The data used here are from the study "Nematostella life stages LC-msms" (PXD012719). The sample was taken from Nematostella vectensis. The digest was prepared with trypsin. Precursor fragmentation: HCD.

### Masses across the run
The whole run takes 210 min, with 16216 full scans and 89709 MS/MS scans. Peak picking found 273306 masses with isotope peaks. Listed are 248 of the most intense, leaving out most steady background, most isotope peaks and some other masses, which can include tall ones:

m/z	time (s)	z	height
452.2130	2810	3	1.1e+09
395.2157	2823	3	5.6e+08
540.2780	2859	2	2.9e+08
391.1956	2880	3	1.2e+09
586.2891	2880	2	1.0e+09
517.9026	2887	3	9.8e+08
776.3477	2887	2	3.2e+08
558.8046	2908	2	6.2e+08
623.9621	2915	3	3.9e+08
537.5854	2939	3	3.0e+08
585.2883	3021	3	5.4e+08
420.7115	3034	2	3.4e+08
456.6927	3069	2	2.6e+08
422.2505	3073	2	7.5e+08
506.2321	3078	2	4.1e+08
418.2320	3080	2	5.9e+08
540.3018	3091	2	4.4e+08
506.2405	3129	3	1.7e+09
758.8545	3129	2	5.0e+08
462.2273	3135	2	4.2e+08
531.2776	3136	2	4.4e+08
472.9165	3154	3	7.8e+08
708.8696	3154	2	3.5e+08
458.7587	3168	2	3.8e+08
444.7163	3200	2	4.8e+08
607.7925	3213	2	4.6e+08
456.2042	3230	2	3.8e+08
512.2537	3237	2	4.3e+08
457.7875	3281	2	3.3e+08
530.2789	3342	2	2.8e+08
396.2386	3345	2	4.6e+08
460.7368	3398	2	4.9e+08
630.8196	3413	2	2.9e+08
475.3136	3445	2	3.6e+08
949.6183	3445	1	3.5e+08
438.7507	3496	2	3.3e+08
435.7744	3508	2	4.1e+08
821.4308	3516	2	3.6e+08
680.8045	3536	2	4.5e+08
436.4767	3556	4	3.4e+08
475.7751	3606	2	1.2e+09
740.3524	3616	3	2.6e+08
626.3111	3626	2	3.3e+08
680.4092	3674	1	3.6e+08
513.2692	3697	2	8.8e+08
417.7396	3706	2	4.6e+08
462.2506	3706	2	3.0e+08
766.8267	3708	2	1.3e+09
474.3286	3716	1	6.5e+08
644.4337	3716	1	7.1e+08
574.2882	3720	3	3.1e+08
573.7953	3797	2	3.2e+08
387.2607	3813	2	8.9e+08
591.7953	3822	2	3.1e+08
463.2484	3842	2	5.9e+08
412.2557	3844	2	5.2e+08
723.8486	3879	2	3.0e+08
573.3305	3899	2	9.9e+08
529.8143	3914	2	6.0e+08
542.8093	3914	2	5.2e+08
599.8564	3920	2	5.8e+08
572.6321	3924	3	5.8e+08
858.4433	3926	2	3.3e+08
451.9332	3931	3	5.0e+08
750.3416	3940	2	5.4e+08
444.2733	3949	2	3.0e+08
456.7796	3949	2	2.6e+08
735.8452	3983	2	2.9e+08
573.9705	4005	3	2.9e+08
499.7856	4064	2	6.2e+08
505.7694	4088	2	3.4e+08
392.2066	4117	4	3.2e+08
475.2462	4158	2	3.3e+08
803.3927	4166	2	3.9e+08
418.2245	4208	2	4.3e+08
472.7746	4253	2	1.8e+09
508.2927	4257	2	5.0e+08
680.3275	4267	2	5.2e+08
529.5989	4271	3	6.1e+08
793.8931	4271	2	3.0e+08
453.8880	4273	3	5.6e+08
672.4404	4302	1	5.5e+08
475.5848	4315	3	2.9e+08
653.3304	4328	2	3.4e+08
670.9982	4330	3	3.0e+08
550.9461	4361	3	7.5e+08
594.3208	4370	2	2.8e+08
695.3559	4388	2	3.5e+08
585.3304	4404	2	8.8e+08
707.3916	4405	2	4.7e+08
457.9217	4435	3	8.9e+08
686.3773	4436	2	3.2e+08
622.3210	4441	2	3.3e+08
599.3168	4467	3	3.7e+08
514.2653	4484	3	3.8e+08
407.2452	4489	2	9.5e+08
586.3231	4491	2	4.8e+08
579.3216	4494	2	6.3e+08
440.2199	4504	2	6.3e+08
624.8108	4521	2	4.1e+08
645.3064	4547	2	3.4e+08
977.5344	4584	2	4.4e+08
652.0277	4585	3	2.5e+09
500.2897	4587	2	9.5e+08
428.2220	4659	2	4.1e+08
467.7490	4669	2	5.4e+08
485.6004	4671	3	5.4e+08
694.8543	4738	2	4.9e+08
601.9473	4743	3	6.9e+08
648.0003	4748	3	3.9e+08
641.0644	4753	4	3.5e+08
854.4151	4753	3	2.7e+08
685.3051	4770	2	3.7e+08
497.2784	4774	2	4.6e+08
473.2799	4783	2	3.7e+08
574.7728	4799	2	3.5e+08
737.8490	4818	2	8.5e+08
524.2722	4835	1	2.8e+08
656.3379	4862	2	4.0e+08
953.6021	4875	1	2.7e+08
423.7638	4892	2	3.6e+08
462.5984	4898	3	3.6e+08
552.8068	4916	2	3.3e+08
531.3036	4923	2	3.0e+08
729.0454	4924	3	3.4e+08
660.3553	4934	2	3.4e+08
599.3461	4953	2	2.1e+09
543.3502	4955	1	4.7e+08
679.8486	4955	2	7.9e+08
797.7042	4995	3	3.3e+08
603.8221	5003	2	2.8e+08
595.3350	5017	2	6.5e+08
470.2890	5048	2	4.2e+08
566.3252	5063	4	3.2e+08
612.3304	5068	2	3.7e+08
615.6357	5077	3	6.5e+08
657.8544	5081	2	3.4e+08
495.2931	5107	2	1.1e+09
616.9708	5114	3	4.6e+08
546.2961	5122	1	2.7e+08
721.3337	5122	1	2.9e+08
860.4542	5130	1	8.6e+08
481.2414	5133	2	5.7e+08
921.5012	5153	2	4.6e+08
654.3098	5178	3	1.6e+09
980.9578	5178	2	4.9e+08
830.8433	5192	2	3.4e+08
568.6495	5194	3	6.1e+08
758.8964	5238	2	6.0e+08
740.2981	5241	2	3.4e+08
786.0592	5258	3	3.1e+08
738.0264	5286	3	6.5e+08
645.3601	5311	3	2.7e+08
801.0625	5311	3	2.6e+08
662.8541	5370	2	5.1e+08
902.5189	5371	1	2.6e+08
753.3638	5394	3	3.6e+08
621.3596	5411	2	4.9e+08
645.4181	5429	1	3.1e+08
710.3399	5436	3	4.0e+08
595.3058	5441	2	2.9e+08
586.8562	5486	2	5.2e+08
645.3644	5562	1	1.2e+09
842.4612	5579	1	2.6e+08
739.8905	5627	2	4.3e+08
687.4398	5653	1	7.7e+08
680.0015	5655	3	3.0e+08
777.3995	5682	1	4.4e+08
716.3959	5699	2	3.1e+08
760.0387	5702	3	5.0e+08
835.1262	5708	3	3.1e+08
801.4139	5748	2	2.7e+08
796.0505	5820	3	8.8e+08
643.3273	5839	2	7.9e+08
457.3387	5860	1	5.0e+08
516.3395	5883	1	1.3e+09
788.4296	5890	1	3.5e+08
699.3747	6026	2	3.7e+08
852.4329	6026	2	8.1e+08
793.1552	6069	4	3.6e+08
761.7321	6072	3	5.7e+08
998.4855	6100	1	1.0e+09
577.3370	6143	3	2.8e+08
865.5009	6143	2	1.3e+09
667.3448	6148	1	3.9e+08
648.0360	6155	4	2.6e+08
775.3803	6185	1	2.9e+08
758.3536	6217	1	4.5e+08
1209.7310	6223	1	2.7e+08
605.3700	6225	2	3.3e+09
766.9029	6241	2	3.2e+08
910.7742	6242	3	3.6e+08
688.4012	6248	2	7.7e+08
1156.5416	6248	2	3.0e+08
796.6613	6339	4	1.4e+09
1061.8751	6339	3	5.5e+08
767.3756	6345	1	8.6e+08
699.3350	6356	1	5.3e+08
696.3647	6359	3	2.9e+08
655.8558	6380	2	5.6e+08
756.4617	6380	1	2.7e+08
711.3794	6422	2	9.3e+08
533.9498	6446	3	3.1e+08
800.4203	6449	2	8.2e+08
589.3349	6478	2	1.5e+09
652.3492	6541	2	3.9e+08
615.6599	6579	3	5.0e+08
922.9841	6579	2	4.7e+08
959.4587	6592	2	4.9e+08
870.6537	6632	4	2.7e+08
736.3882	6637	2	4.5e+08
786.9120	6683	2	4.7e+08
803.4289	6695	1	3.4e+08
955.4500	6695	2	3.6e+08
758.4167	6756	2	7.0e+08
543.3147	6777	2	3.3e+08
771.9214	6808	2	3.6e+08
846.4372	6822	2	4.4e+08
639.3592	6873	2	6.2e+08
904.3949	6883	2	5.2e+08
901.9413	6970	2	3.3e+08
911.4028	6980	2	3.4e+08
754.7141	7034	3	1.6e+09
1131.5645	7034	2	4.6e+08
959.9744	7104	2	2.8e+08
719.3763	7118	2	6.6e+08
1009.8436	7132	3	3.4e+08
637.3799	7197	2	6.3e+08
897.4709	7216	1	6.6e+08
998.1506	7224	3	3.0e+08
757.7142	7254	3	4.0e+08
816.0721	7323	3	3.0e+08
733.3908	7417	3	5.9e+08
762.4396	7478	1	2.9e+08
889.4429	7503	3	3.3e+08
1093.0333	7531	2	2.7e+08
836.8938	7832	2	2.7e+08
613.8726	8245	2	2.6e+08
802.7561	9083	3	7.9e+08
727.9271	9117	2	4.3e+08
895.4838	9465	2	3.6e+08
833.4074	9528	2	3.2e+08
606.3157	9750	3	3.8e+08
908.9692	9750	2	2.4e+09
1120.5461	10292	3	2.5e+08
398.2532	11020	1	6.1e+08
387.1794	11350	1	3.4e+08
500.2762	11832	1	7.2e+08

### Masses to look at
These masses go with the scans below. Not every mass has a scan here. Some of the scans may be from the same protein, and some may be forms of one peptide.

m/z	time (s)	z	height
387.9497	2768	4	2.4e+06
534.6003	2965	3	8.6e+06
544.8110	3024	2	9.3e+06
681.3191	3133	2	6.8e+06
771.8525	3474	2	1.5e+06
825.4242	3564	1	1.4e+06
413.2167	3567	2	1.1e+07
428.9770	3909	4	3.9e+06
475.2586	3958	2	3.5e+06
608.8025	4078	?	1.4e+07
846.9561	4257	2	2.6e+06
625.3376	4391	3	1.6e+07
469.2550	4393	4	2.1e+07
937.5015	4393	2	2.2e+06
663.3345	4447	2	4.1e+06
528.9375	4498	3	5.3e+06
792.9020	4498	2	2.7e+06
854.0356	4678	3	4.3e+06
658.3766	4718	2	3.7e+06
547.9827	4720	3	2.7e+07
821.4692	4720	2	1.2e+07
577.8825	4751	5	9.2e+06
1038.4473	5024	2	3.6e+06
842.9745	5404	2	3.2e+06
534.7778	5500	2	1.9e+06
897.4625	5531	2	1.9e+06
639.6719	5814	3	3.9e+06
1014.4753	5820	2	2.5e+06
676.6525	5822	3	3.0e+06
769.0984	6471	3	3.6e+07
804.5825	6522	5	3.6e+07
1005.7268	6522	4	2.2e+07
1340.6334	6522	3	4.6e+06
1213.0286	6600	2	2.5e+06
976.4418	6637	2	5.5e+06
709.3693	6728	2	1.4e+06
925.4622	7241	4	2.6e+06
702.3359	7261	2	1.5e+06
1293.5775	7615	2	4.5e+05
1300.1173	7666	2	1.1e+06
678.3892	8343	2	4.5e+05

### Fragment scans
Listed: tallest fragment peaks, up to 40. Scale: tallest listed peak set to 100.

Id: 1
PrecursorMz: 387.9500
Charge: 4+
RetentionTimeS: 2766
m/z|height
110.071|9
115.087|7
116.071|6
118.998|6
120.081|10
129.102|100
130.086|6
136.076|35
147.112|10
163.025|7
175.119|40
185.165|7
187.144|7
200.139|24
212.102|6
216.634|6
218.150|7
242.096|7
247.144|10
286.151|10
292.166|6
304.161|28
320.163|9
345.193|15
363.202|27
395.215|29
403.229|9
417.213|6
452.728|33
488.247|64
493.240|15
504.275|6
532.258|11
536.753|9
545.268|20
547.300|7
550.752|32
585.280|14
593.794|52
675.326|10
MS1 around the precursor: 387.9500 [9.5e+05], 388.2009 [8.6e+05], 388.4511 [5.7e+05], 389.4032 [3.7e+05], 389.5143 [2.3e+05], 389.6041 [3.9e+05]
Match: AKYPNADRETVER - 99%
Protein: Calx-beta domain-containing protein (NEMVEDRAFT_v1g239709, A7RP49)
Peak identities: immonium Y (136.076), y1 (175.119), b2 (200.139), int PN (212.102), y2-H2O (286.151), int KY (292.166), y2 (304.161), b3-H2O (345.193), b3 (363.202), y6++ (395.215), y3 (403.229), y7++ (452.728), y8++ (488.247), y4 (504.275), y9-NH3++ (536.753), y9++ (545.268), y10-NH3++ (585.280), y10++ (593.794), y11++ (675.326)

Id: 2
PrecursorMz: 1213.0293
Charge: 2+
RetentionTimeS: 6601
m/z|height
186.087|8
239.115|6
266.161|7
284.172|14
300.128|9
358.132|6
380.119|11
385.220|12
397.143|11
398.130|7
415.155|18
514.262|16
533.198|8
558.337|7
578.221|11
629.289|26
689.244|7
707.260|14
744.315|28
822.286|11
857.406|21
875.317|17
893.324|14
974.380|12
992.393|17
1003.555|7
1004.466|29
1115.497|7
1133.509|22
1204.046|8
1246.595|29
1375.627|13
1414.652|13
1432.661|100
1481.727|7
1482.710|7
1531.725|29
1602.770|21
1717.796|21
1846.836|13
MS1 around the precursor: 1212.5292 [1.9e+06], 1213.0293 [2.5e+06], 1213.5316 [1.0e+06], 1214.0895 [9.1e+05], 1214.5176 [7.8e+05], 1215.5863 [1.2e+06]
Match: GGGQDYEDAVGELEFLDDETHK as its M+1 isotope - 99%
Protein: Calx-beta domain-containing protein (NEMVEDRAFT_v1g239709, A7RP49)
Peak identities: int GQ (186.087), int TH (239.115), y2-H2O (266.161), y2 (284.172), b4 (300.128), y3 (385.220), b5-H2O (397.143), b5-NH3 (398.130), b5 (415.155), y4 (514.262), b6 (578.221), y5 (629.289), b7-H2O (689.244), b7 (707.260), y6 (744.315), b8 (822.286), y7 (857.406), b9-H2O (875.317), b9 (893.324), b10-H2O (974.380), b10 (992.393), y8 (1004.466), y9-H2O (1115.497), y9 (1133.509), y10 (1246.595), y11 (1375.627), y12-H2O (1414.652), y12 (1432.661), y13 (1531.725), y14 (1602.770), y15 (1717.796), y16 (1846.836)

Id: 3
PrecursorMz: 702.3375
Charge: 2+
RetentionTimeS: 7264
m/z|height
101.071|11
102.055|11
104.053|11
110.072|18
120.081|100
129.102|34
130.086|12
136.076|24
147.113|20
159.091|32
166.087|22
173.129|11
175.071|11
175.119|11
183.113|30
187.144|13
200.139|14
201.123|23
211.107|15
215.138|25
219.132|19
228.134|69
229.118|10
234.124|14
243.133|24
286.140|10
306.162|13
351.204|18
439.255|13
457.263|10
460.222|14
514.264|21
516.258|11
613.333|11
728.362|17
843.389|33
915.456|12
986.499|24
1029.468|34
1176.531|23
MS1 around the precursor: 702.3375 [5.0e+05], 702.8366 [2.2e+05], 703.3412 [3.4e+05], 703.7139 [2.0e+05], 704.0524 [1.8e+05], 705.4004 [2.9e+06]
Match: INFWDDVYGFK - 99%
Protein: type I protein arginine methyltransferase (NEMVEDRAFT_v1g176908, A7RER6)
Peak identities: immonium F (120.081), y1-H2O (129.102), y1-NH3 (130.086), immonium Y (136.076), y1 (147.113), immonium W (159.091), a2 (200.139), b2-NH3 (211.107), b2 (228.134), y3 (351.204), y4 (514.264), y5 (613.333), y6 (728.362), y7 (843.389), y8 (1029.468), y9 (1176.531)

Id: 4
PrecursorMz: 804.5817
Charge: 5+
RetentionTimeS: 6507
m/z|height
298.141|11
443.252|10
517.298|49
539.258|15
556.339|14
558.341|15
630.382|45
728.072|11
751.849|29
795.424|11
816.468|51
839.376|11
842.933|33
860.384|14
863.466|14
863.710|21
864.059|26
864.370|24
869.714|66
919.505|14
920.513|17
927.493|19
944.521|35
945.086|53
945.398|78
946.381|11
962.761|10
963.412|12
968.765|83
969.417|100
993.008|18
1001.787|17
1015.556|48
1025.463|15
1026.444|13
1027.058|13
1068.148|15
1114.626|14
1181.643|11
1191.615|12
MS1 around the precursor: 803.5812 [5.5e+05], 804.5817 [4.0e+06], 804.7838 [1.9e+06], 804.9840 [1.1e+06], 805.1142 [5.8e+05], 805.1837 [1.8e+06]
Match: GGLSHSPQMEVSDREGENLAHAGSC[Carbamidomethyl]PEAVAQWIGELAK as its M+1 isotope - 50%; GGLSHSPQMEVSDREGEN[Deamidated]LAHAGSC[Carbamidomethyl]PEAVAQWIGELAK - 10%; something unlisted - 40%
Deamidation and a 13C precursor both add about 1 Da.
Protein: SCP domain-containing protein (NEMVEDRAFT_v1g243143, A7S659), if the peptide is right
Peak identities (best match): int PEA (298.141), y4-NH3 (443.252), y5 (517.298), b6 (539.258), y6 (630.382), y7 (816.468), b25+++ (869.714), y8-NH3 (927.493), y8 (944.521), b27+++ (945.086), b28+++ (968.765), b29+++ (1001.787), y9 (1015.556), b30+++ (1025.463), b31+++ (1068.148), y10 (1114.626)

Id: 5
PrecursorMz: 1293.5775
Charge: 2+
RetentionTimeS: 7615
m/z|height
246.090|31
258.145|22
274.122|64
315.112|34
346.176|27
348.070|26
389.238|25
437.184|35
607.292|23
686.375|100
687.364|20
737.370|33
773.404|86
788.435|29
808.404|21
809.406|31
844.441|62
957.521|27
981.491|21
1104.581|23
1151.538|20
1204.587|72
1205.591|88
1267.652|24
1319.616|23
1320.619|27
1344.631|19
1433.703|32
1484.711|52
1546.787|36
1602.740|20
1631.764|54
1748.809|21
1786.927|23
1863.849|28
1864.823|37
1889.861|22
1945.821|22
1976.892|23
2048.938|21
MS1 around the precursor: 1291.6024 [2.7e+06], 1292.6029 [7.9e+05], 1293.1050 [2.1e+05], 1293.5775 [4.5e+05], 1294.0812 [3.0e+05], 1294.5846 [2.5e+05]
Match: NMSYSDSGLFGC[Carbamidomethyl]YFIASPAEIEK - 90%
Protein: Uncharacterized protein (NEMVEDRAFT_v1g243534, A7S8C3)
Peak identities: b2 (246.090), y2-H2O (258.145), b3-H2O (315.112), y3 (389.238), y6 (686.375), y7 (773.404), y8 (844.441), y9 (957.521), y10 (1104.581), y11 (1267.652), y13 (1484.711), y14 (1631.764)

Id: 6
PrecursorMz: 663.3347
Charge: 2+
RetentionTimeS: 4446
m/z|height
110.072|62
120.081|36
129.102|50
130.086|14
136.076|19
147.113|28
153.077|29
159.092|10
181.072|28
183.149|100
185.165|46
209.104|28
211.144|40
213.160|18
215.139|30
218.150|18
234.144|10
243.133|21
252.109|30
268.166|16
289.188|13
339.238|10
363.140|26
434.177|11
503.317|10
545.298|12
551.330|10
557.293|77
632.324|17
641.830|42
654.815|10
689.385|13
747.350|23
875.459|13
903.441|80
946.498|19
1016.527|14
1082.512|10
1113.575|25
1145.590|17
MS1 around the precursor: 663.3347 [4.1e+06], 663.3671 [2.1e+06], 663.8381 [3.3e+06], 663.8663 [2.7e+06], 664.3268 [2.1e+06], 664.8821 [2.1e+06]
Match: [Carbamyl]-HAQAWADTLAAK - 90%
Protein: SCP domain-containing protein (NEMVEDRAFT_v1g243143, A7S659)
Peak identities: immonium H (110.072), y1-H2O (129.102), y1-NH3 (130.086), y1 (147.113), a1 (153.077), immonium W (159.092), b1 (181.072), y2 (218.150), b2 (252.109), y3 (289.188), b3-NH3 (363.140), b4-NH3 (434.177), y5 (503.317), precursor-NH3++ (654.815), y7 (689.385), y8 (875.459), y9 (946.498), y11 (1145.590)

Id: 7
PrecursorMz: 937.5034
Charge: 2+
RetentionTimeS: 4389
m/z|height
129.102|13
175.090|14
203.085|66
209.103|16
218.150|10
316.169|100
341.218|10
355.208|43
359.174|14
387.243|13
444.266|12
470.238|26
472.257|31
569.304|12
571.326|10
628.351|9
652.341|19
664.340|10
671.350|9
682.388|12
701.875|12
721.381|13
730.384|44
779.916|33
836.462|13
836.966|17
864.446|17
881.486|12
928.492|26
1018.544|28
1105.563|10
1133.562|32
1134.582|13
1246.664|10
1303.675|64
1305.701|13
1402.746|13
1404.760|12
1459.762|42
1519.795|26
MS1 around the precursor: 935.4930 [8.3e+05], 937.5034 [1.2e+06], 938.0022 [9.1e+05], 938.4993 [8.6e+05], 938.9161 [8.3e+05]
Match: MALVGVGIDHAQLVDHAK - 99%
Protein: Uncharacterized protein (NEMVEDRAFT_v1g243534, A7S8C3)
Peak identities: y1-H2O (129.102), a2 (175.090), b2 (203.085), int HA (209.103), y2 (218.150), b3 (316.169), int QLV (341.218), y3 (355.208), a5 (444.266), y4 (470.238), b5 (472.257), y5 (569.304), b6 (571.326), b7 (628.351), y12++ (652.341), y6 (682.388), y13++ (701.875), y14-H2O++ (721.381), y14++ (730.384), y15++ (779.916), y16++ (836.462), y16++ isotope (836.966), b17++ (864.446), y8 (881.486), precursor-H2O++ (928.492), y9 (1018.544), y10 (1133.562), y11 (1246.664), y12 (1303.675), b13 (1305.701), y13 (1402.746), b14 (1404.760), y14 (1459.762), b15 (1519.795)

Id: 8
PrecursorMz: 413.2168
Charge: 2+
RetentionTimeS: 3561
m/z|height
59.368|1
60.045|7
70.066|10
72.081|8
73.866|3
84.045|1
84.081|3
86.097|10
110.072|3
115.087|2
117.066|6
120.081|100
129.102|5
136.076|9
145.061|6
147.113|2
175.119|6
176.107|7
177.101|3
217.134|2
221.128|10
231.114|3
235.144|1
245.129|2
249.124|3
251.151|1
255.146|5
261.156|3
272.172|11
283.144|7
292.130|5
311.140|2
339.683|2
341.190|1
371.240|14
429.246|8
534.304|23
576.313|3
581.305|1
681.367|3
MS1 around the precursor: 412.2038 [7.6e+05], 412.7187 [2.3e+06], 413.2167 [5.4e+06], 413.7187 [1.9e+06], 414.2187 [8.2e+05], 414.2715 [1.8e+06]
Match: SGFYVPR - 99%
Protein: Uncharacterized protein (NEMVEDRAFT_v1g247592, A7SV43)
Peak identities: a1 (60.045), immonium P (70.066), immonium V (72.081), a2 (117.066), immonium F (120.081), immonium Y (136.076), b2 (145.061), y1 (175.119), y2-NH3 (255.146), y2 (272.172), int FY-CO (283.144), b3 (292.130), int FY (311.140), y5++ (341.190), y3 (371.240), y4 (534.304), y5 (681.367)

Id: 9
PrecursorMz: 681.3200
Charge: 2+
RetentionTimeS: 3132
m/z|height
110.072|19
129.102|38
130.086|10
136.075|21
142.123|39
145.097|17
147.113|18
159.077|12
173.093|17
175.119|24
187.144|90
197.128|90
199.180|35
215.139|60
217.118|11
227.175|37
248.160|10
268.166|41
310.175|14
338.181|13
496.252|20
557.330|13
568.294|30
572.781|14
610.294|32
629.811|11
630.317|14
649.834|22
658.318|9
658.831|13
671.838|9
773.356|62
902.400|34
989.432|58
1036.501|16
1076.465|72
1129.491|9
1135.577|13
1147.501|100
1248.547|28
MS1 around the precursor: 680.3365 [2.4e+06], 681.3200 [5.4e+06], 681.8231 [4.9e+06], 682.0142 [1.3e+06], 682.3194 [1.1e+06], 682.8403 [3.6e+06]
Match: ITASSEYNSAYR - 99%
Protein: Uncharacterized protein (NEMVEDRAFT_v1g247592, A7SV43)
Peak identities: immonium Y (136.075), int TA-CO (145.097), int AS (159.077), int TA (173.093), y1 (175.119), a2 (187.144), b2-H2O (197.128), b2 (215.139), b3-H2O (268.166), y2 (338.181), y4 (496.252), y5 (610.294), y6 (773.356), y7 (902.400), y8 (989.432), y9 (1076.465), y10-H2O (1129.491), y10 (1147.501), y11 (1248.547)

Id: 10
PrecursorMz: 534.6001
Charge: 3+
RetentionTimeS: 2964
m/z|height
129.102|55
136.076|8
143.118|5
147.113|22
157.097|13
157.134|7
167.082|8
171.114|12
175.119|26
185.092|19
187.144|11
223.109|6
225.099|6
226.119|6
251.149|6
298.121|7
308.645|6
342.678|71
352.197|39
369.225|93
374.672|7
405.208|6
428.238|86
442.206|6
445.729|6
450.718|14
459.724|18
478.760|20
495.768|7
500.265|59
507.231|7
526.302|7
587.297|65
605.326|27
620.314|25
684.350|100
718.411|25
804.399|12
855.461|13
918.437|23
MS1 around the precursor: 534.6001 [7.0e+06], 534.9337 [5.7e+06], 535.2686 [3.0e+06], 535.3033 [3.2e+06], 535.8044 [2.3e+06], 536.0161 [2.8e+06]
Match: LGPQHSPSNPSMPPR - 99%
Protein: Ras-related protein Rab-2 (NEMVEDRAFT_v1g189983, A7SHU3)
Peak identities: a2 (143.118), int SP-CO (157.097), int SP-H2O (167.082), b2 (171.114), y1 (175.119), int SP (185.092), int HS (225.099), int PQ (226.119), y6++ (342.678), y3-NH3 (352.197), y3 (369.225), b9-H2O++ (450.718), b9++ (459.724), y4 (500.265), y5 (587.297), b6 (620.314), y6 (684.350), b8 (804.399), b9 (918.437)

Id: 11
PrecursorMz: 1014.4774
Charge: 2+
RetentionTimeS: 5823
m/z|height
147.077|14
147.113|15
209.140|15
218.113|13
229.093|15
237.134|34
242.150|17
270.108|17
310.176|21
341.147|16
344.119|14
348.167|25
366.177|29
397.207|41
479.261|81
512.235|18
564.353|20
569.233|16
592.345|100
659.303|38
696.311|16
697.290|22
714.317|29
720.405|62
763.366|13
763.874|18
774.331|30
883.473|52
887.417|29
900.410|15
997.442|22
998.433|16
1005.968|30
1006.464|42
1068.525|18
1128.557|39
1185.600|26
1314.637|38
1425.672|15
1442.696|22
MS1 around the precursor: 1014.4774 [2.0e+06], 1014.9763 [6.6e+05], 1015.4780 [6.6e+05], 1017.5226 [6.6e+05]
Match: NNDNKQWLQLDFDSYK - 99%
Protein: Uncharacterized protein (NEMVEDRAFT_v1g247592, A7SV43)
Peak identities: y1 (147.113), b2 (229.093), int LQ (242.150), y2 (310.176), b3 (344.119), y3 (397.207), y4 (512.235), b5-NH3 (569.233), y5 (659.303), b6-H2O (696.311), b6-NH3 (697.290), b6 (714.317), y6 (774.331), y7 (887.417), precursor-NH3++ (1005.968), precursor-NH3++ isotope (1006.464), y9 (1128.557), y10 (1314.637), y11-NH3 (1425.672), y11 (1442.696)

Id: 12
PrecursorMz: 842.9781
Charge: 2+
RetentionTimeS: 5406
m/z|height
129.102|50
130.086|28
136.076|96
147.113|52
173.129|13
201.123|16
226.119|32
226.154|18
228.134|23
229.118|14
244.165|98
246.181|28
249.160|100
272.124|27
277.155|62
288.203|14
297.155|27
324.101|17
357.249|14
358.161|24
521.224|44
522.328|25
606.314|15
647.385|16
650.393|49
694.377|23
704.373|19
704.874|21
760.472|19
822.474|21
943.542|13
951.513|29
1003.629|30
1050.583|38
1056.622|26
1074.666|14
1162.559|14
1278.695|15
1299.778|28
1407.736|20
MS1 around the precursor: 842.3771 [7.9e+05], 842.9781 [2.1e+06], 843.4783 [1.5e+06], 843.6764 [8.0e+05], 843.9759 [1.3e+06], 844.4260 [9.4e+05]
Match: [Carbamyl]-DINPQAPTHVLVIPK - 80%; something unlisted - 20%
Protein: HIT domain-containing protein (NEMVEDRAFT_v1g231092, A7SX81), if the peptide is right
Peak identities: y1-H2O (129.102), y1-NH3 (130.086), y1 (147.113), y2-H2O (226.154), y2 (244.165), b2 (272.124), int PQA (297.155), y3 (357.249), b11-H2O++ (606.314), int PTHVLV (647.385), y12++ (650.393), y9 (1003.629), y10 (1074.666), y12 (1299.778)

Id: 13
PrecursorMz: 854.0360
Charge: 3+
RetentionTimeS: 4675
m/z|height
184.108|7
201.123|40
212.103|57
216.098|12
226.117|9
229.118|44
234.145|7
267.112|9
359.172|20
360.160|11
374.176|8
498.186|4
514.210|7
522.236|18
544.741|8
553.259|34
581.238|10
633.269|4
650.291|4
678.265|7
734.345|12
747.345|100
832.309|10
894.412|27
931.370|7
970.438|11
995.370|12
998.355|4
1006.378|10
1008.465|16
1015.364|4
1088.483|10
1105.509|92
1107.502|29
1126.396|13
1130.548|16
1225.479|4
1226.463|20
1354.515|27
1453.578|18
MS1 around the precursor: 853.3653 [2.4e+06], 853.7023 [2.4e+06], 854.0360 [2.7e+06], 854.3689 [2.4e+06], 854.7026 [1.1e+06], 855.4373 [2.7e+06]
Match: VEMYGC[Carbamidomethyl]HEGYQVPDFPQC[Carbamidomethyl]QSK as its M+1 isotope - 90%
Protein: Uncharacterized protein (NEMVEDRAFT_v1g247592, A7SV43)
Peak identities: a2 (201.123), int QS (216.098), int PQ (226.117), b2 (229.118), y2 (234.145), b3 (360.160), y6++ (374.176), int PQC[Carbamidomethyl]Q (514.210), y4 (522.236), y9-H2O++ (544.741), y5-NH3 (633.269), y5 (650.291), y6 (747.345), y7 (894.412), b8 (1006.378), y9-H2O (1088.483), b10 (1226.463), b11 (1354.515), b12 (1453.578)

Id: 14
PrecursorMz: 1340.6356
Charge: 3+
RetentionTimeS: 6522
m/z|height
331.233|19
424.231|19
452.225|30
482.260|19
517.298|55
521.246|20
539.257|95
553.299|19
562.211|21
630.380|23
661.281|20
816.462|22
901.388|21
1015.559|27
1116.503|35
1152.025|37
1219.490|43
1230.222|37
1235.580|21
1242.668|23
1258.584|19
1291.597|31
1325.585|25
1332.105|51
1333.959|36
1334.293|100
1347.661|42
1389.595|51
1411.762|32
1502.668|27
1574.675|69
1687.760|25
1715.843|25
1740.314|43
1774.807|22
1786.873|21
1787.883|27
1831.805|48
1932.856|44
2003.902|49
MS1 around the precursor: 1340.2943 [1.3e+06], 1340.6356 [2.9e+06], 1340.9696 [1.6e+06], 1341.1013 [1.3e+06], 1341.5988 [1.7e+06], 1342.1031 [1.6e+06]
Match: GGLSHSPQMEVSDREGENLAHAGSC[Carbamidomethyl]PEAVAQWIGELAK as its M+2 isotope - 90%
Protein: SCP domain-containing protein (NEMVEDRAFT_v1g243143, A7S659)
Peak identities: y3 (331.233), a5 (424.231), b5 (452.225), y5 (517.298), b6-H2O (521.246), b6 (539.257), y6 (630.380), y7 (816.462), y9 (1015.559), b21++ (1116.503), b22++ (1152.025), b13 (1325.585), precursor-H2O+++ (1333.959), precursor-NH3+++ (1334.293), y13 (1411.762), y16 (1715.843), y32++ (1740.314), y17 (1786.873), y17 isotope (1787.883)

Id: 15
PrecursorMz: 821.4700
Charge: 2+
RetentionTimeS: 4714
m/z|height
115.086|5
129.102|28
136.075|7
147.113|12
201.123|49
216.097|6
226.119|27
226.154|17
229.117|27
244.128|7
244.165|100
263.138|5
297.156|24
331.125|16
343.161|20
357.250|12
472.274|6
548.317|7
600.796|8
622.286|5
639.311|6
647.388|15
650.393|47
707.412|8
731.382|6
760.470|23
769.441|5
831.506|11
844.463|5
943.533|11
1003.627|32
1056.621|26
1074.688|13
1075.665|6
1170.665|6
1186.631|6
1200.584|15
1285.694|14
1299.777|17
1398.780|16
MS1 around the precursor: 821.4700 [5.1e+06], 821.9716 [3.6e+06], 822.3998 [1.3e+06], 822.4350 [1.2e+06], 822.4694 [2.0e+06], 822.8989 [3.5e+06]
Match: DINPQAPTHVLVIPK - 99%
Protein: HIT domain-containing protein (NEMVEDRAFT_v1g231092, A7SX81)
Peak identities: y1-H2O (129.102), y1 (147.113), a2 (201.123), int PQ (226.119), y2-H2O (226.154), b2 (229.117), y2 (244.165), int PQA (297.156), b3 (343.161), y3 (357.250), int PTHVL (548.317), b6-NH3 (622.286), b6 (639.311), int PTHVLV (647.388), y12++ (650.393), y13++ (707.412), y9 (1003.627), b11 (1186.631), b12 (1285.694), y12 (1299.777), b13 (1398.780)

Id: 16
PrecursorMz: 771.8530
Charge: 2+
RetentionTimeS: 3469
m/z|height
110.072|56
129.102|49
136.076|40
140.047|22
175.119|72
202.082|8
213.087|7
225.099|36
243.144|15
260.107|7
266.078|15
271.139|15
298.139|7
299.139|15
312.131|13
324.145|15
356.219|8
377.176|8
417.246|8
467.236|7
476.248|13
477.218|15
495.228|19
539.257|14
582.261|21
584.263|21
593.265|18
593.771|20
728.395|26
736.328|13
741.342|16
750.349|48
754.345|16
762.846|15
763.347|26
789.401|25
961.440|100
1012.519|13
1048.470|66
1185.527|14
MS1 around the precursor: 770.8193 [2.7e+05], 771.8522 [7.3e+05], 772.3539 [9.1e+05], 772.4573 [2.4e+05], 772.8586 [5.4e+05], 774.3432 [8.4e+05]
Match: [Carbamyl]-GGLSHSPQMEVSDR - 75%; something unlisted - 25%
Protein: SCP domain-containing protein (NEMVEDRAFT_v1g243143, A7S659), if the peptide is right
Peak identities: immonium H (110.072), b2-H2O (140.047), y1 (175.119), int SH (225.099), a3 (243.144), int QM (260.107), b3 (271.139), int SHS (312.131), y3 (377.176), a5 (467.236), y4 (476.248), b5-H2O (477.218), b5 (495.228), b6 (582.261), y10-H2O++ (584.263), y10++ (593.265), y10++ isotope (593.771), y6 (736.328), precursor-H2O++ (762.846), precursor-H2O++ isotope (763.347), y8 (961.440), y9 (1048.470), y10 (1185.527)

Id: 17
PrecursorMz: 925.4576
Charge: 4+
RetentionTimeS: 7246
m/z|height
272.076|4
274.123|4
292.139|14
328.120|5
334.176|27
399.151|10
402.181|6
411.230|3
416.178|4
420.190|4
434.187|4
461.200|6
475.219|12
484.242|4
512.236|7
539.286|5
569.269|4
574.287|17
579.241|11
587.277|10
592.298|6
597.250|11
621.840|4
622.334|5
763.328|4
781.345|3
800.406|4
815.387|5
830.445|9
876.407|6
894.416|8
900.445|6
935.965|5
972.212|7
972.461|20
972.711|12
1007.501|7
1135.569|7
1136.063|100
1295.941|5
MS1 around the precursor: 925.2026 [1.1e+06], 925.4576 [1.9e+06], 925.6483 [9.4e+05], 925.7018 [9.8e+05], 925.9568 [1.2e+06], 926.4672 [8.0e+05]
Match: VAKGGRATIVILDDDYPGLFTFEDASMEVPEADR as its M+1 isotope - 55%; something unlisted - 45%
Protein: Calx-beta domain-containing protein (NEMVEDRAFT_v1g239709, A7RP49), if the peptide is right
Peak identities: y5-H2O (569.269), y5 (587.277), y7 (815.387), y33++++ (900.445)

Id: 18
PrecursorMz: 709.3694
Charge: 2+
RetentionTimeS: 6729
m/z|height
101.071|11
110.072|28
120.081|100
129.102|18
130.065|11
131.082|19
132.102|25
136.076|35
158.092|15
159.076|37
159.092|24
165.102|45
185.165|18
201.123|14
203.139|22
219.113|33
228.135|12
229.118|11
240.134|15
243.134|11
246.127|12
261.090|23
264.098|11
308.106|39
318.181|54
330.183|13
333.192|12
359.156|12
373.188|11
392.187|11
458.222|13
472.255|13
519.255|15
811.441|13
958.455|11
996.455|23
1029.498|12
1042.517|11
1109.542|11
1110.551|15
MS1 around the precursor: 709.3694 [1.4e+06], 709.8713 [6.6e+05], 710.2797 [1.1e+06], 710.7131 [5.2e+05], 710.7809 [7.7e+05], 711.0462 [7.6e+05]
Match: AASEVAQGPFAVSAL - 90%
Protein: Uncharacterized protein (NEMVEDRAFT_v1g243534, A7S8C3)
Peak identities: immonium Q (101.071), immonium F (120.081), y1 (132.102), y2 (203.139), int FAV (318.181), b4 (359.156), int GPFA (373.188), b5 (458.222), b10 (958.455), b11 (1029.498), b12-H2O (1110.551)

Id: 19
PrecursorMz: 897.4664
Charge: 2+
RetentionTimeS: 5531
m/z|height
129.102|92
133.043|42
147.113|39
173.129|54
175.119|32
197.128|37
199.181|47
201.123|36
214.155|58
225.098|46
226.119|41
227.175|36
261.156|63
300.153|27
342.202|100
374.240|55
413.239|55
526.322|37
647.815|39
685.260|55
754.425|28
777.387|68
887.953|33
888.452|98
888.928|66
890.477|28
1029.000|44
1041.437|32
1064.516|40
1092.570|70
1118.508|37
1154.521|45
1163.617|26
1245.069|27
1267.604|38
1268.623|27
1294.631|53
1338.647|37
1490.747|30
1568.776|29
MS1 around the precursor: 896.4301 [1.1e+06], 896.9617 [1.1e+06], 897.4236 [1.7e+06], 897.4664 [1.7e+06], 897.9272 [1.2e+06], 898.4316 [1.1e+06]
Match: IIDIAIIDDEDYEKK as its M+1 isotope - 99%
Protein: Calx-beta domain-containing protein (NEMVEDRAFT_v1g239709, A7RP49)
Peak identities: y1-H2O (129.102), y1 (147.113), a2 (199.181), b2 (227.175), int DIA (300.153), b3 (342.202), int IDIA (413.239), b5 (526.322), precursor-H2O++ (887.953), precursor-NH3++ (888.452), y8 (1041.437), y9 (1154.521), y10 (1267.604), y11 (1338.647)

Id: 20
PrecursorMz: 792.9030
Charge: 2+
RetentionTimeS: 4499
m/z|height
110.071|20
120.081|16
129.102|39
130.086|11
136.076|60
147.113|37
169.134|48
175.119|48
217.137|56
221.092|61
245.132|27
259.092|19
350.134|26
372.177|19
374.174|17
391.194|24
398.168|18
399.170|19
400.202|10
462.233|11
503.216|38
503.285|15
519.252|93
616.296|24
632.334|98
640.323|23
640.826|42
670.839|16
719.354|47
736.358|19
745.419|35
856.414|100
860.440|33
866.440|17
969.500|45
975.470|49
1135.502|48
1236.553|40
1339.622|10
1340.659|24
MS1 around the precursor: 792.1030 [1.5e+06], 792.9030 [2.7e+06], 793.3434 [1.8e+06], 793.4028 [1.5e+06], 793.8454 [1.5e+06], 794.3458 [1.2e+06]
Match: LMEELIHSEEQVK - 99%
Protein: Uncharacterized protein (NEMVEDRAFT_v1g42342, A7SJS7)
Peak identities: immonium H (110.071), y1-H2O (129.102), y1-NH3 (130.086), y1 (147.113), a2 (217.137), b2 (245.132), int EE (259.092), int EEL (372.177), b3 (374.174), b4 (503.216), y4 (503.285), b5 (616.296), y5 (632.334), y11++ (670.839), y6 (719.354), y12++ (736.358), y7 (856.414), b7 (866.440), y8 (969.500), b11 (1339.622), y11 (1340.659)

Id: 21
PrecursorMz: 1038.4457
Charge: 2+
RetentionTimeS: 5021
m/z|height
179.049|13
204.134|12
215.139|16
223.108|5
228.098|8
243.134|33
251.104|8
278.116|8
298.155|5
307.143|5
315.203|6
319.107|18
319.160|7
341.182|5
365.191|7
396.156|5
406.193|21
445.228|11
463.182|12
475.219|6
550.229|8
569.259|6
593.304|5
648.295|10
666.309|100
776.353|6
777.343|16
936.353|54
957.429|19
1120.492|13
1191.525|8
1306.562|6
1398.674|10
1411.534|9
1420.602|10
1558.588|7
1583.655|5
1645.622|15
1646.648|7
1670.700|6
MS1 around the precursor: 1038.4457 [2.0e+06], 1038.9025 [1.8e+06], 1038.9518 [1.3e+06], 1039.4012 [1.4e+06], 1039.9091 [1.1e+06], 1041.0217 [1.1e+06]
Match: LEYSYNDAYYQPYSDGK - 99%
Protein: Uncharacterized protein (NEMVEDRAFT_v1g247592, A7SV43)
Peak identities: y2 (204.134), a2 (215.139), int YS-CO (223.108), b2 (243.134), int YS (251.104), y3 (319.160), b3 (406.193), int PYSD (463.182), b4-H2O (475.219), y5 (569.259), y6-H2O (648.295), y6 (666.309), y7-H2O (776.353), y7-NH3 (777.343), y8 (957.429), y9 (1120.492), y10 (1191.525), y11 (1306.562), y12 (1420.602), y13 (1583.655), b13 (1670.700)

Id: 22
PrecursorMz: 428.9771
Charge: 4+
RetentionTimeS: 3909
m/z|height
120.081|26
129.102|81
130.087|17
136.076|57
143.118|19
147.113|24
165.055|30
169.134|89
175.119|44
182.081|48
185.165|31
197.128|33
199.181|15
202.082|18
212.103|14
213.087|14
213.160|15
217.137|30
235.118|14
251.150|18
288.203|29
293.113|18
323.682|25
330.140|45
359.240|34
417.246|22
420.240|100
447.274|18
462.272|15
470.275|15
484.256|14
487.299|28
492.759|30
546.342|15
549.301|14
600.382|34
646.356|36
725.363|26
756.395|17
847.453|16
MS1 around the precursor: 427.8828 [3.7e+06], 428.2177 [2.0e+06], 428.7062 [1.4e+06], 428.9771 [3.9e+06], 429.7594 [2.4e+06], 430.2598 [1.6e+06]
Match: LMEELIHSEEQVKK - 90%
Protein: Uncharacterized protein (NEMVEDRAFT_v1g42342, A7SJS7)
Peak identities: y1-H2O (129.102), y1-NH3 (130.087), y1 (147.113), a2 (217.137), y8++ (492.759), y9++ (549.301), y7 (847.453)

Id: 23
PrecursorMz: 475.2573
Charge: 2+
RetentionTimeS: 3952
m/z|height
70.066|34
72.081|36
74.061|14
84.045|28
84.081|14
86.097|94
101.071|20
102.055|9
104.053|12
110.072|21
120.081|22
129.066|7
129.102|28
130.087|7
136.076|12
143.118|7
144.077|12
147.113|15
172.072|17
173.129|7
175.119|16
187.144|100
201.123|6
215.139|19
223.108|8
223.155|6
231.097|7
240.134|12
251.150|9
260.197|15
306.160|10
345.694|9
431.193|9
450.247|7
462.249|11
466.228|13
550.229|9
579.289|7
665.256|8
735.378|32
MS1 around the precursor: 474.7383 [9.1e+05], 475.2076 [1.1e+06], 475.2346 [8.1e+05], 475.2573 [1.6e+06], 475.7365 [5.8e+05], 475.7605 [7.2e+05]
Match: TIGVEFGAR - 65%; something unlisted - 35%
Protein: Ras-related protein Rab-2 (NEMVEDRAFT_v1g189983, A7SHU3), if the peptide is right
Peak identities: immonium V (72.081), a1 (74.061), immonium E-H2O (84.045), immonium L/I (86.097), int GA-CO (101.071), immonium E (102.055), immonium F (120.081), int GA (129.066), y1 (175.119), a2 (187.144), b2 (215.139), y4 (450.247), y5 (579.289), y7 (735.378)

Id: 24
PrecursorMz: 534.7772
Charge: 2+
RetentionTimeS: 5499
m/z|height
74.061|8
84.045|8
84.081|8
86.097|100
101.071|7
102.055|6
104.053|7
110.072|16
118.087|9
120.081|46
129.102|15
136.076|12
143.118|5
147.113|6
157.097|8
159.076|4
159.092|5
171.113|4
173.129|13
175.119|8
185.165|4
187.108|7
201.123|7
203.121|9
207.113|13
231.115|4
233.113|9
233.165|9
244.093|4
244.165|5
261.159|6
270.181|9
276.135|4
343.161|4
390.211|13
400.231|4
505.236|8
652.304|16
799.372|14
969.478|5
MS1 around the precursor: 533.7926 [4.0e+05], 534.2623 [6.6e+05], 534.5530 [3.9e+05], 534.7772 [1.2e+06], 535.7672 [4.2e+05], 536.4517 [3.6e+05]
Match: VGLFFDAGSR - 99%
Protein: Uncharacterized protein (NEMVEDRAFT_v1g243534, A7S8C3)
Peak identities: immonium L/I (86.097), immonium F (120.081), a2 (129.102), int GL-CO (143.118), b2 (157.097), int GL (171.113), y1 (175.119), int LF-CO (233.165), int DAG (244.093), int LF (261.159), b3 (270.181), y4 (390.211), y5 (505.236), y6 (652.304), y7 (799.372), y9 (969.478)

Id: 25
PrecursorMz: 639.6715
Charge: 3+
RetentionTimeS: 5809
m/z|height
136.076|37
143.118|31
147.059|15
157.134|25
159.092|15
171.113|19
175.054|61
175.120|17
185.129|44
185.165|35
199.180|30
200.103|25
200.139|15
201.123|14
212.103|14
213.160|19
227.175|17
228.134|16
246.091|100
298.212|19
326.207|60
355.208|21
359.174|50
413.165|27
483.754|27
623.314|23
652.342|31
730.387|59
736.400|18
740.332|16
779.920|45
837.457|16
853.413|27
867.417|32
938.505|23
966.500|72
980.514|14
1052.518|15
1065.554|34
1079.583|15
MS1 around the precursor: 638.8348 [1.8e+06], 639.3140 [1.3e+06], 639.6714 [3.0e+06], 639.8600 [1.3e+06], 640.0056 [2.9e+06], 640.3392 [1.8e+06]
Match: [Carbamyl]-MALVGVGIDHAQLVDHAK - 40%; something unlisted - 60%
Protein: Uncharacterized protein (NEMVEDRAFT_v1g243534, A7S8C3), if the peptide is right
Peak identities: a1 (147.059), b1 (175.054), y2-H2O (200.139), y2-NH3 (201.123), b2 (246.091), y3 (355.208), b3 (359.174), y12++ (652.342), y14++ (730.387), y15++ (779.920)

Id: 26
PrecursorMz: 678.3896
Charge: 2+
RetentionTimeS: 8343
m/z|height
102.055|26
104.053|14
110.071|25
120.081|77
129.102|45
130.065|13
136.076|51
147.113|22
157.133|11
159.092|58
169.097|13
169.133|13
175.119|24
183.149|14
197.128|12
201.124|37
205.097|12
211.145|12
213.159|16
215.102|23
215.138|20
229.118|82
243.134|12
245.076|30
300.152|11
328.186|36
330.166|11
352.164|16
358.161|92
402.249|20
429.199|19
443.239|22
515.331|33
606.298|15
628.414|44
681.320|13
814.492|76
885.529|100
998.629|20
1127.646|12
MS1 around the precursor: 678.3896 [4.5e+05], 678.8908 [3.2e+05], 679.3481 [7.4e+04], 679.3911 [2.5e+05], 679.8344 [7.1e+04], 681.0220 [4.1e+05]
Match: LDEIAWLLNLR - 99%
Protein: Uncharacterized protein (NEMVEDRAFT_v1g116167, A7SF58)
Peak identities: immonium E (102.055), immonium W (159.092), y1 (175.119), a2 (201.124), int EI-CO (215.138), b2 (229.118), int EI (243.134), int DE (245.076), a3 (330.166), b3 (358.161), y3 (402.249), int DEIA (429.199), y4 (515.331), y5 (628.414), y6 (814.492), y7 (885.529), y9 (1127.646)

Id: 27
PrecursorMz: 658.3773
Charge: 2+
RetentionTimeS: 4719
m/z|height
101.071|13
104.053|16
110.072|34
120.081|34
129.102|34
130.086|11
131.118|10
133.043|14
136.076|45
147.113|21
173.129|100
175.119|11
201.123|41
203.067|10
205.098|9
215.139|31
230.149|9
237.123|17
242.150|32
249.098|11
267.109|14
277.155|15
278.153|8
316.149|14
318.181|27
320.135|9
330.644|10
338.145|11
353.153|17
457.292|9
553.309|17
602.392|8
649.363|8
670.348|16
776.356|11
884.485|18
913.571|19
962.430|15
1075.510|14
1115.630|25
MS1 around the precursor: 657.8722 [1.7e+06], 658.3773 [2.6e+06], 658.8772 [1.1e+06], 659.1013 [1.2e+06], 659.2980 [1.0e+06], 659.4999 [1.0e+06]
Match: SIDSPTLGVTVVK - 90%
Protein: Uncharacterized protein (NEMVEDRAFT_v1g196670, A7RG19)
Peak identities: y1-H2O (129.102), y1-NH3 (130.086), y1 (147.113), a2 (173.129), b2 (201.123), b3 (316.149), y9++ (457.292), y6 (602.392), y9 (913.571), y11 (1115.630)

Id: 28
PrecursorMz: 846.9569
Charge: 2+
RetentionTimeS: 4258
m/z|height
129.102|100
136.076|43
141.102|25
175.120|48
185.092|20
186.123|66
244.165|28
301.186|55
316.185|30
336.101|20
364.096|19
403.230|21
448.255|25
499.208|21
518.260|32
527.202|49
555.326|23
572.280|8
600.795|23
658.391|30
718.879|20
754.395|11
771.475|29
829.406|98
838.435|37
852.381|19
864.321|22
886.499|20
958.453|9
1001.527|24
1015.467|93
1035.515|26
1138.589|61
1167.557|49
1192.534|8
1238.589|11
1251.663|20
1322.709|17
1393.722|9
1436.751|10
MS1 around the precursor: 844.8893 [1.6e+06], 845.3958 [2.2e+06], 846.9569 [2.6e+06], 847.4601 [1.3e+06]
Match: unassigned

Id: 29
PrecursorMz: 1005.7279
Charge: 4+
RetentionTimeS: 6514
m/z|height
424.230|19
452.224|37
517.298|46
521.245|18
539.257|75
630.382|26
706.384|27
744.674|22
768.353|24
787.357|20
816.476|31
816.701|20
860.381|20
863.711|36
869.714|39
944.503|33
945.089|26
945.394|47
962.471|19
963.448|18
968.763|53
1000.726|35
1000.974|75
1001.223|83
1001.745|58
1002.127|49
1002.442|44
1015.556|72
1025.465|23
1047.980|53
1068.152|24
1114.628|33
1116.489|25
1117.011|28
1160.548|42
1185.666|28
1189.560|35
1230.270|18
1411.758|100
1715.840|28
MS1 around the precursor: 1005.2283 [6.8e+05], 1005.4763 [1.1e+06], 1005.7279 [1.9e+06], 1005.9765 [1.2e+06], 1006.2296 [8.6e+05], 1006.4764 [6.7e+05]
Match: GGLSHSPQMEVSDREGENLAHAGSC[Carbamidomethyl]PEAVAQWIGELAK as its M+2 isotope - 85%; something unlisted - 15%
Protein: SCP domain-containing protein (NEMVEDRAFT_v1g243143, A7S659)
Peak identities: a5 (424.230), b5 (452.224), y5 (517.298), b6-H2O (521.245), b6 (539.257), y6 (630.382), y13++ (706.384), b21+++ (744.674), b22+++ (768.353), b23+++ (787.357), b25+++ (869.714), b27+++ (945.089), y18++ (962.471), b28+++ (968.763), precursor-H2O++++ (1000.726), precursor-NH3++++ (1000.974), precursor-NH3++++ isotope (1001.223), y9 (1015.556), b30+++ (1025.465), b20++ (1047.980), b31+++ (1068.152), y10 (1114.628), y32+++ (1160.548), y11 (1185.666), y33+++ (1189.560), y13 (1411.758), y16 (1715.840)

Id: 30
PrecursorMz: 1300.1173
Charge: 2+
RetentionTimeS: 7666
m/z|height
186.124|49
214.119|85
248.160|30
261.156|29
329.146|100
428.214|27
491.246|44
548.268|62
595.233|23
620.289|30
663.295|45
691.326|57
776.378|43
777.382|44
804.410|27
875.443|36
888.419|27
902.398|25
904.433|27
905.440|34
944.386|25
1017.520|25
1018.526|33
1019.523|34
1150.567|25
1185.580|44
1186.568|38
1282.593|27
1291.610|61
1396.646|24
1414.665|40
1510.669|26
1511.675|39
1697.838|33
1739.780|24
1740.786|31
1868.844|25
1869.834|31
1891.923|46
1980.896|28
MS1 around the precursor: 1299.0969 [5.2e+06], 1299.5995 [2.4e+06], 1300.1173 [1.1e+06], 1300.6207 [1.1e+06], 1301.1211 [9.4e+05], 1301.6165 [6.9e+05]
Match: DSASAYIGHGNLLDYFALAENETK - 90%
Protein: Splicing factor 3B subunit 5 (NEMVEDRAFT_v1g237113, A7SCP5)
Peak identities: y2 (248.160), int LAEN (428.214), y4 (491.246), b6 (595.233), y5 (620.289), y6 (691.326), y7 (804.410), y8 (875.443), b9 (902.398), y10 (1185.580), precursor-NH3++ (1291.610), b14-H2O (1396.646), b14 (1414.665), y15 (1697.838), y17 (1891.923)

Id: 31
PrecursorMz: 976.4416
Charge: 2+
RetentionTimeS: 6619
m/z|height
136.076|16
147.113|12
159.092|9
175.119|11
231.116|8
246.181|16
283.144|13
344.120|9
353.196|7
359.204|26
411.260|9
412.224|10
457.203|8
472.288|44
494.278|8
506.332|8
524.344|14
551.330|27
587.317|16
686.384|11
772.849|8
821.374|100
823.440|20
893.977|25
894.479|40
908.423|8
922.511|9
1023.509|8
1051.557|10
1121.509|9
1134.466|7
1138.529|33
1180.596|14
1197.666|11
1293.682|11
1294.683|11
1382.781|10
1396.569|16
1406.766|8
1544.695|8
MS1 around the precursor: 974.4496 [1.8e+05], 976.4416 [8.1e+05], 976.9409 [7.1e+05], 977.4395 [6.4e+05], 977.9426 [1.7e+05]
Match: YFPPGNFEAEYEFDVK - 90%
Protein: SCP domain-containing protein (NEMVEDRAFT_v1g243143, A7S659)
Peak identities: immonium Y (136.076), y1 (147.113), y2 (246.181), a2 (283.144), y13++ (772.849), y14++ (821.374), y13 (1544.695)

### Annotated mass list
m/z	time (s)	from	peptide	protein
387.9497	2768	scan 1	AKYPNADRETVER	Calx-beta domain-containing protein (A7RP49)
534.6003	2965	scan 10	LGPQHSPSNPSMPPR	Ras-related protein Rab-2 (A7SHU3)
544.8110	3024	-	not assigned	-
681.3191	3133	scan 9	ITASSEYNSAYR	Uncharacterized protein (A7SV43)
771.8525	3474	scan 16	[Carbamyl]-GGLSHSPQMEVSDR (uncertain)	SCP domain-containing protein (A7S659), if the peptide is right
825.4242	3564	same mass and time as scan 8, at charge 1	SGFYVPR	Uncharacterized protein (A7SV43)
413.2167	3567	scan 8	SGFYVPR	Uncharacterized protein (A7SV43)
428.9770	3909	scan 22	LMEELIHSEEQVKK	Uncharacterized protein (A7SJS7)
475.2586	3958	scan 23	TIGVEFGAR (uncertain)	Ras-related protein Rab-2 (A7SHU3), if the peptide is right
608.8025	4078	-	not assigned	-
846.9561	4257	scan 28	not assigned	-
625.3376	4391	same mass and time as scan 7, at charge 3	MALVGVGIDHAQLVDHAK	Uncharacterized protein (A7S8C3)
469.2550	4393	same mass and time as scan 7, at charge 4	MALVGVGIDHAQLVDHAK	Uncharacterized protein (A7S8C3)
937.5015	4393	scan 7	MALVGVGIDHAQLVDHAK	Uncharacterized protein (A7S8C3)
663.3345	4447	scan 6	[Carbamyl]-HAQAWADTLAAK	SCP domain-containing protein (A7S659)
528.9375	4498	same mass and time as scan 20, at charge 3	LMEELIHSEEQVK	Uncharacterized protein (A7SJS7)
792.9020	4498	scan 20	LMEELIHSEEQVK	Uncharacterized protein (A7SJS7)
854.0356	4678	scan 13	VEMYGC[Carbamidomethyl]HEGYQVPDFPQC[Carbamidomethyl]QSK as its M+1 isotope	Uncharacterized protein (A7SV43)
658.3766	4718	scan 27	SIDSPTLGVTVVK	Uncharacterized protein (A7RG19)
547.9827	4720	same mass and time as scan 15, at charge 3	DINPQAPTHVLVIPK	HIT domain-containing protein (A7SX81)
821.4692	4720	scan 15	DINPQAPTHVLVIPK	HIT domain-containing protein (A7SX81)
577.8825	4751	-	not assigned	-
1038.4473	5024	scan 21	LEYSYNDAYYQPYSDGK	Uncharacterized protein (A7SV43)
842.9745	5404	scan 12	[Carbamyl]-DINPQAPTHVLVIPK (uncertain)	HIT domain-containing protein (A7SX81), if the peptide is right
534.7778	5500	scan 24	VGLFFDAGSR	Uncharacterized protein (A7S8C3)
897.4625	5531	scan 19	IIDIAIIDDEDYEKK as its M+1 isotope	Calx-beta domain-containing protein (A7RP49)
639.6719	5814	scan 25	[Carbamyl]-MALVGVGIDHAQLVDHAK (only a guess)	Uncharacterized protein (A7S8C3), if the peptide is right
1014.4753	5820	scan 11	NNDNKQWLQLDFDSYK	Uncharacterized protein (A7SV43)
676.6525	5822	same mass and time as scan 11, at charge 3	NNDNKQWLQLDFDSYK	Uncharacterized protein (A7SV43)
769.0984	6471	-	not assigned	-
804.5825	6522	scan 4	GGLSHSPQMEVSDREGENLAHAGSC[Carbamidomethyl]PEAVAQWIGELAK as its M+1 isotope (only a guess)	SCP domain-containing protein (A7S659), if the peptide is right
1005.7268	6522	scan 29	GGLSHSPQMEVSDREGENLAHAGSC[Carbamidomethyl]PEAVAQWIGELAK as its M+2 isotope	SCP domain-containing protein (A7S659)
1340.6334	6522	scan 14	GGLSHSPQMEVSDREGENLAHAGSC[Carbamidomethyl]PEAVAQWIGELAK as its M+2 isotope	SCP domain-containing protein (A7S659)
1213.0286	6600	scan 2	GGGQDYEDAVGELEFLDDETHK as its M+1 isotope	Calx-beta domain-containing protein (A7RP49)
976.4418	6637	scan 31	YFPPGNFEAEYEFDVK	SCP domain-containing protein (A7S659)
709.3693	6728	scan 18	AASEVAQGPFAVSAL	Uncharacterized protein (A7S8C3)
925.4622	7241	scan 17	VAKGGRATIVILDDDYPGLFTFEDASMEVPEADR as its M+1 isotope (uncertain)	Calx-beta domain-containing protein (A7RP49), if the peptide is right
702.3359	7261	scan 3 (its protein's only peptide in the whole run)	INFWDDVYGFK	type I protein arginine methyltransferase (A7RER6) (rests on one peptide)
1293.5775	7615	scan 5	NMSYSDSGLFGC[Carbamidomethyl]YFIASPAEIEK	Uncharacterized protein (A7S8C3)
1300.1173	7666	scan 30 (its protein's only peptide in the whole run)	DSASAYIGHGNLLDYFALAENETK	Splicing factor 3B subunit 5 (A7SCP5) (rests on one peptide)
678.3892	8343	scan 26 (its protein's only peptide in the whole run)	LDEIAWLLNLR	Uncharacterized protein (A7SF58) (rests on one peptide)

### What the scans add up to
- Scans 1, 2 and 19: 3 peptides of Calx-beta domain-containing protein (NEMVEDRAFT_v1g239709, A7RP49). These scans cover residues 328-340 and 578-614 of its 923 residues. Scan 17 may belong here too.
- Scans 5, 7, 18 and 24: 4 peptides of Uncharacterized protein (NEMVEDRAFT_v1g243534, A7S8C3). These scans cover residues 75-84, 232-249 and 329-366 of its 696 residues. Scan 25 may belong here too.
- Scans 6, 14, 29 and 31: 3 peptides of SCP domain-containing protein (NEMVEDRAFT_v1g243143, A7S659). These scans cover residues 60-109 and 154-169 of its 170 residues. Scans 4 and 16 may belong here too.
- Scans 8, 9, 11, 13 and 21: 5 peptides of Uncharacterized protein (NEMVEDRAFT_v1g247592, A7SV43). These scans cover residues 170-176, 262-278, 318-338, 507-518 and 1018-1033 of its 1323 residues.
- Scans 20 and 22: 2 peptides of Uncharacterized protein (NEMVEDRAFT_v1g42342, A7SJS7). These scans cover residues 82-95 of its 170 residues.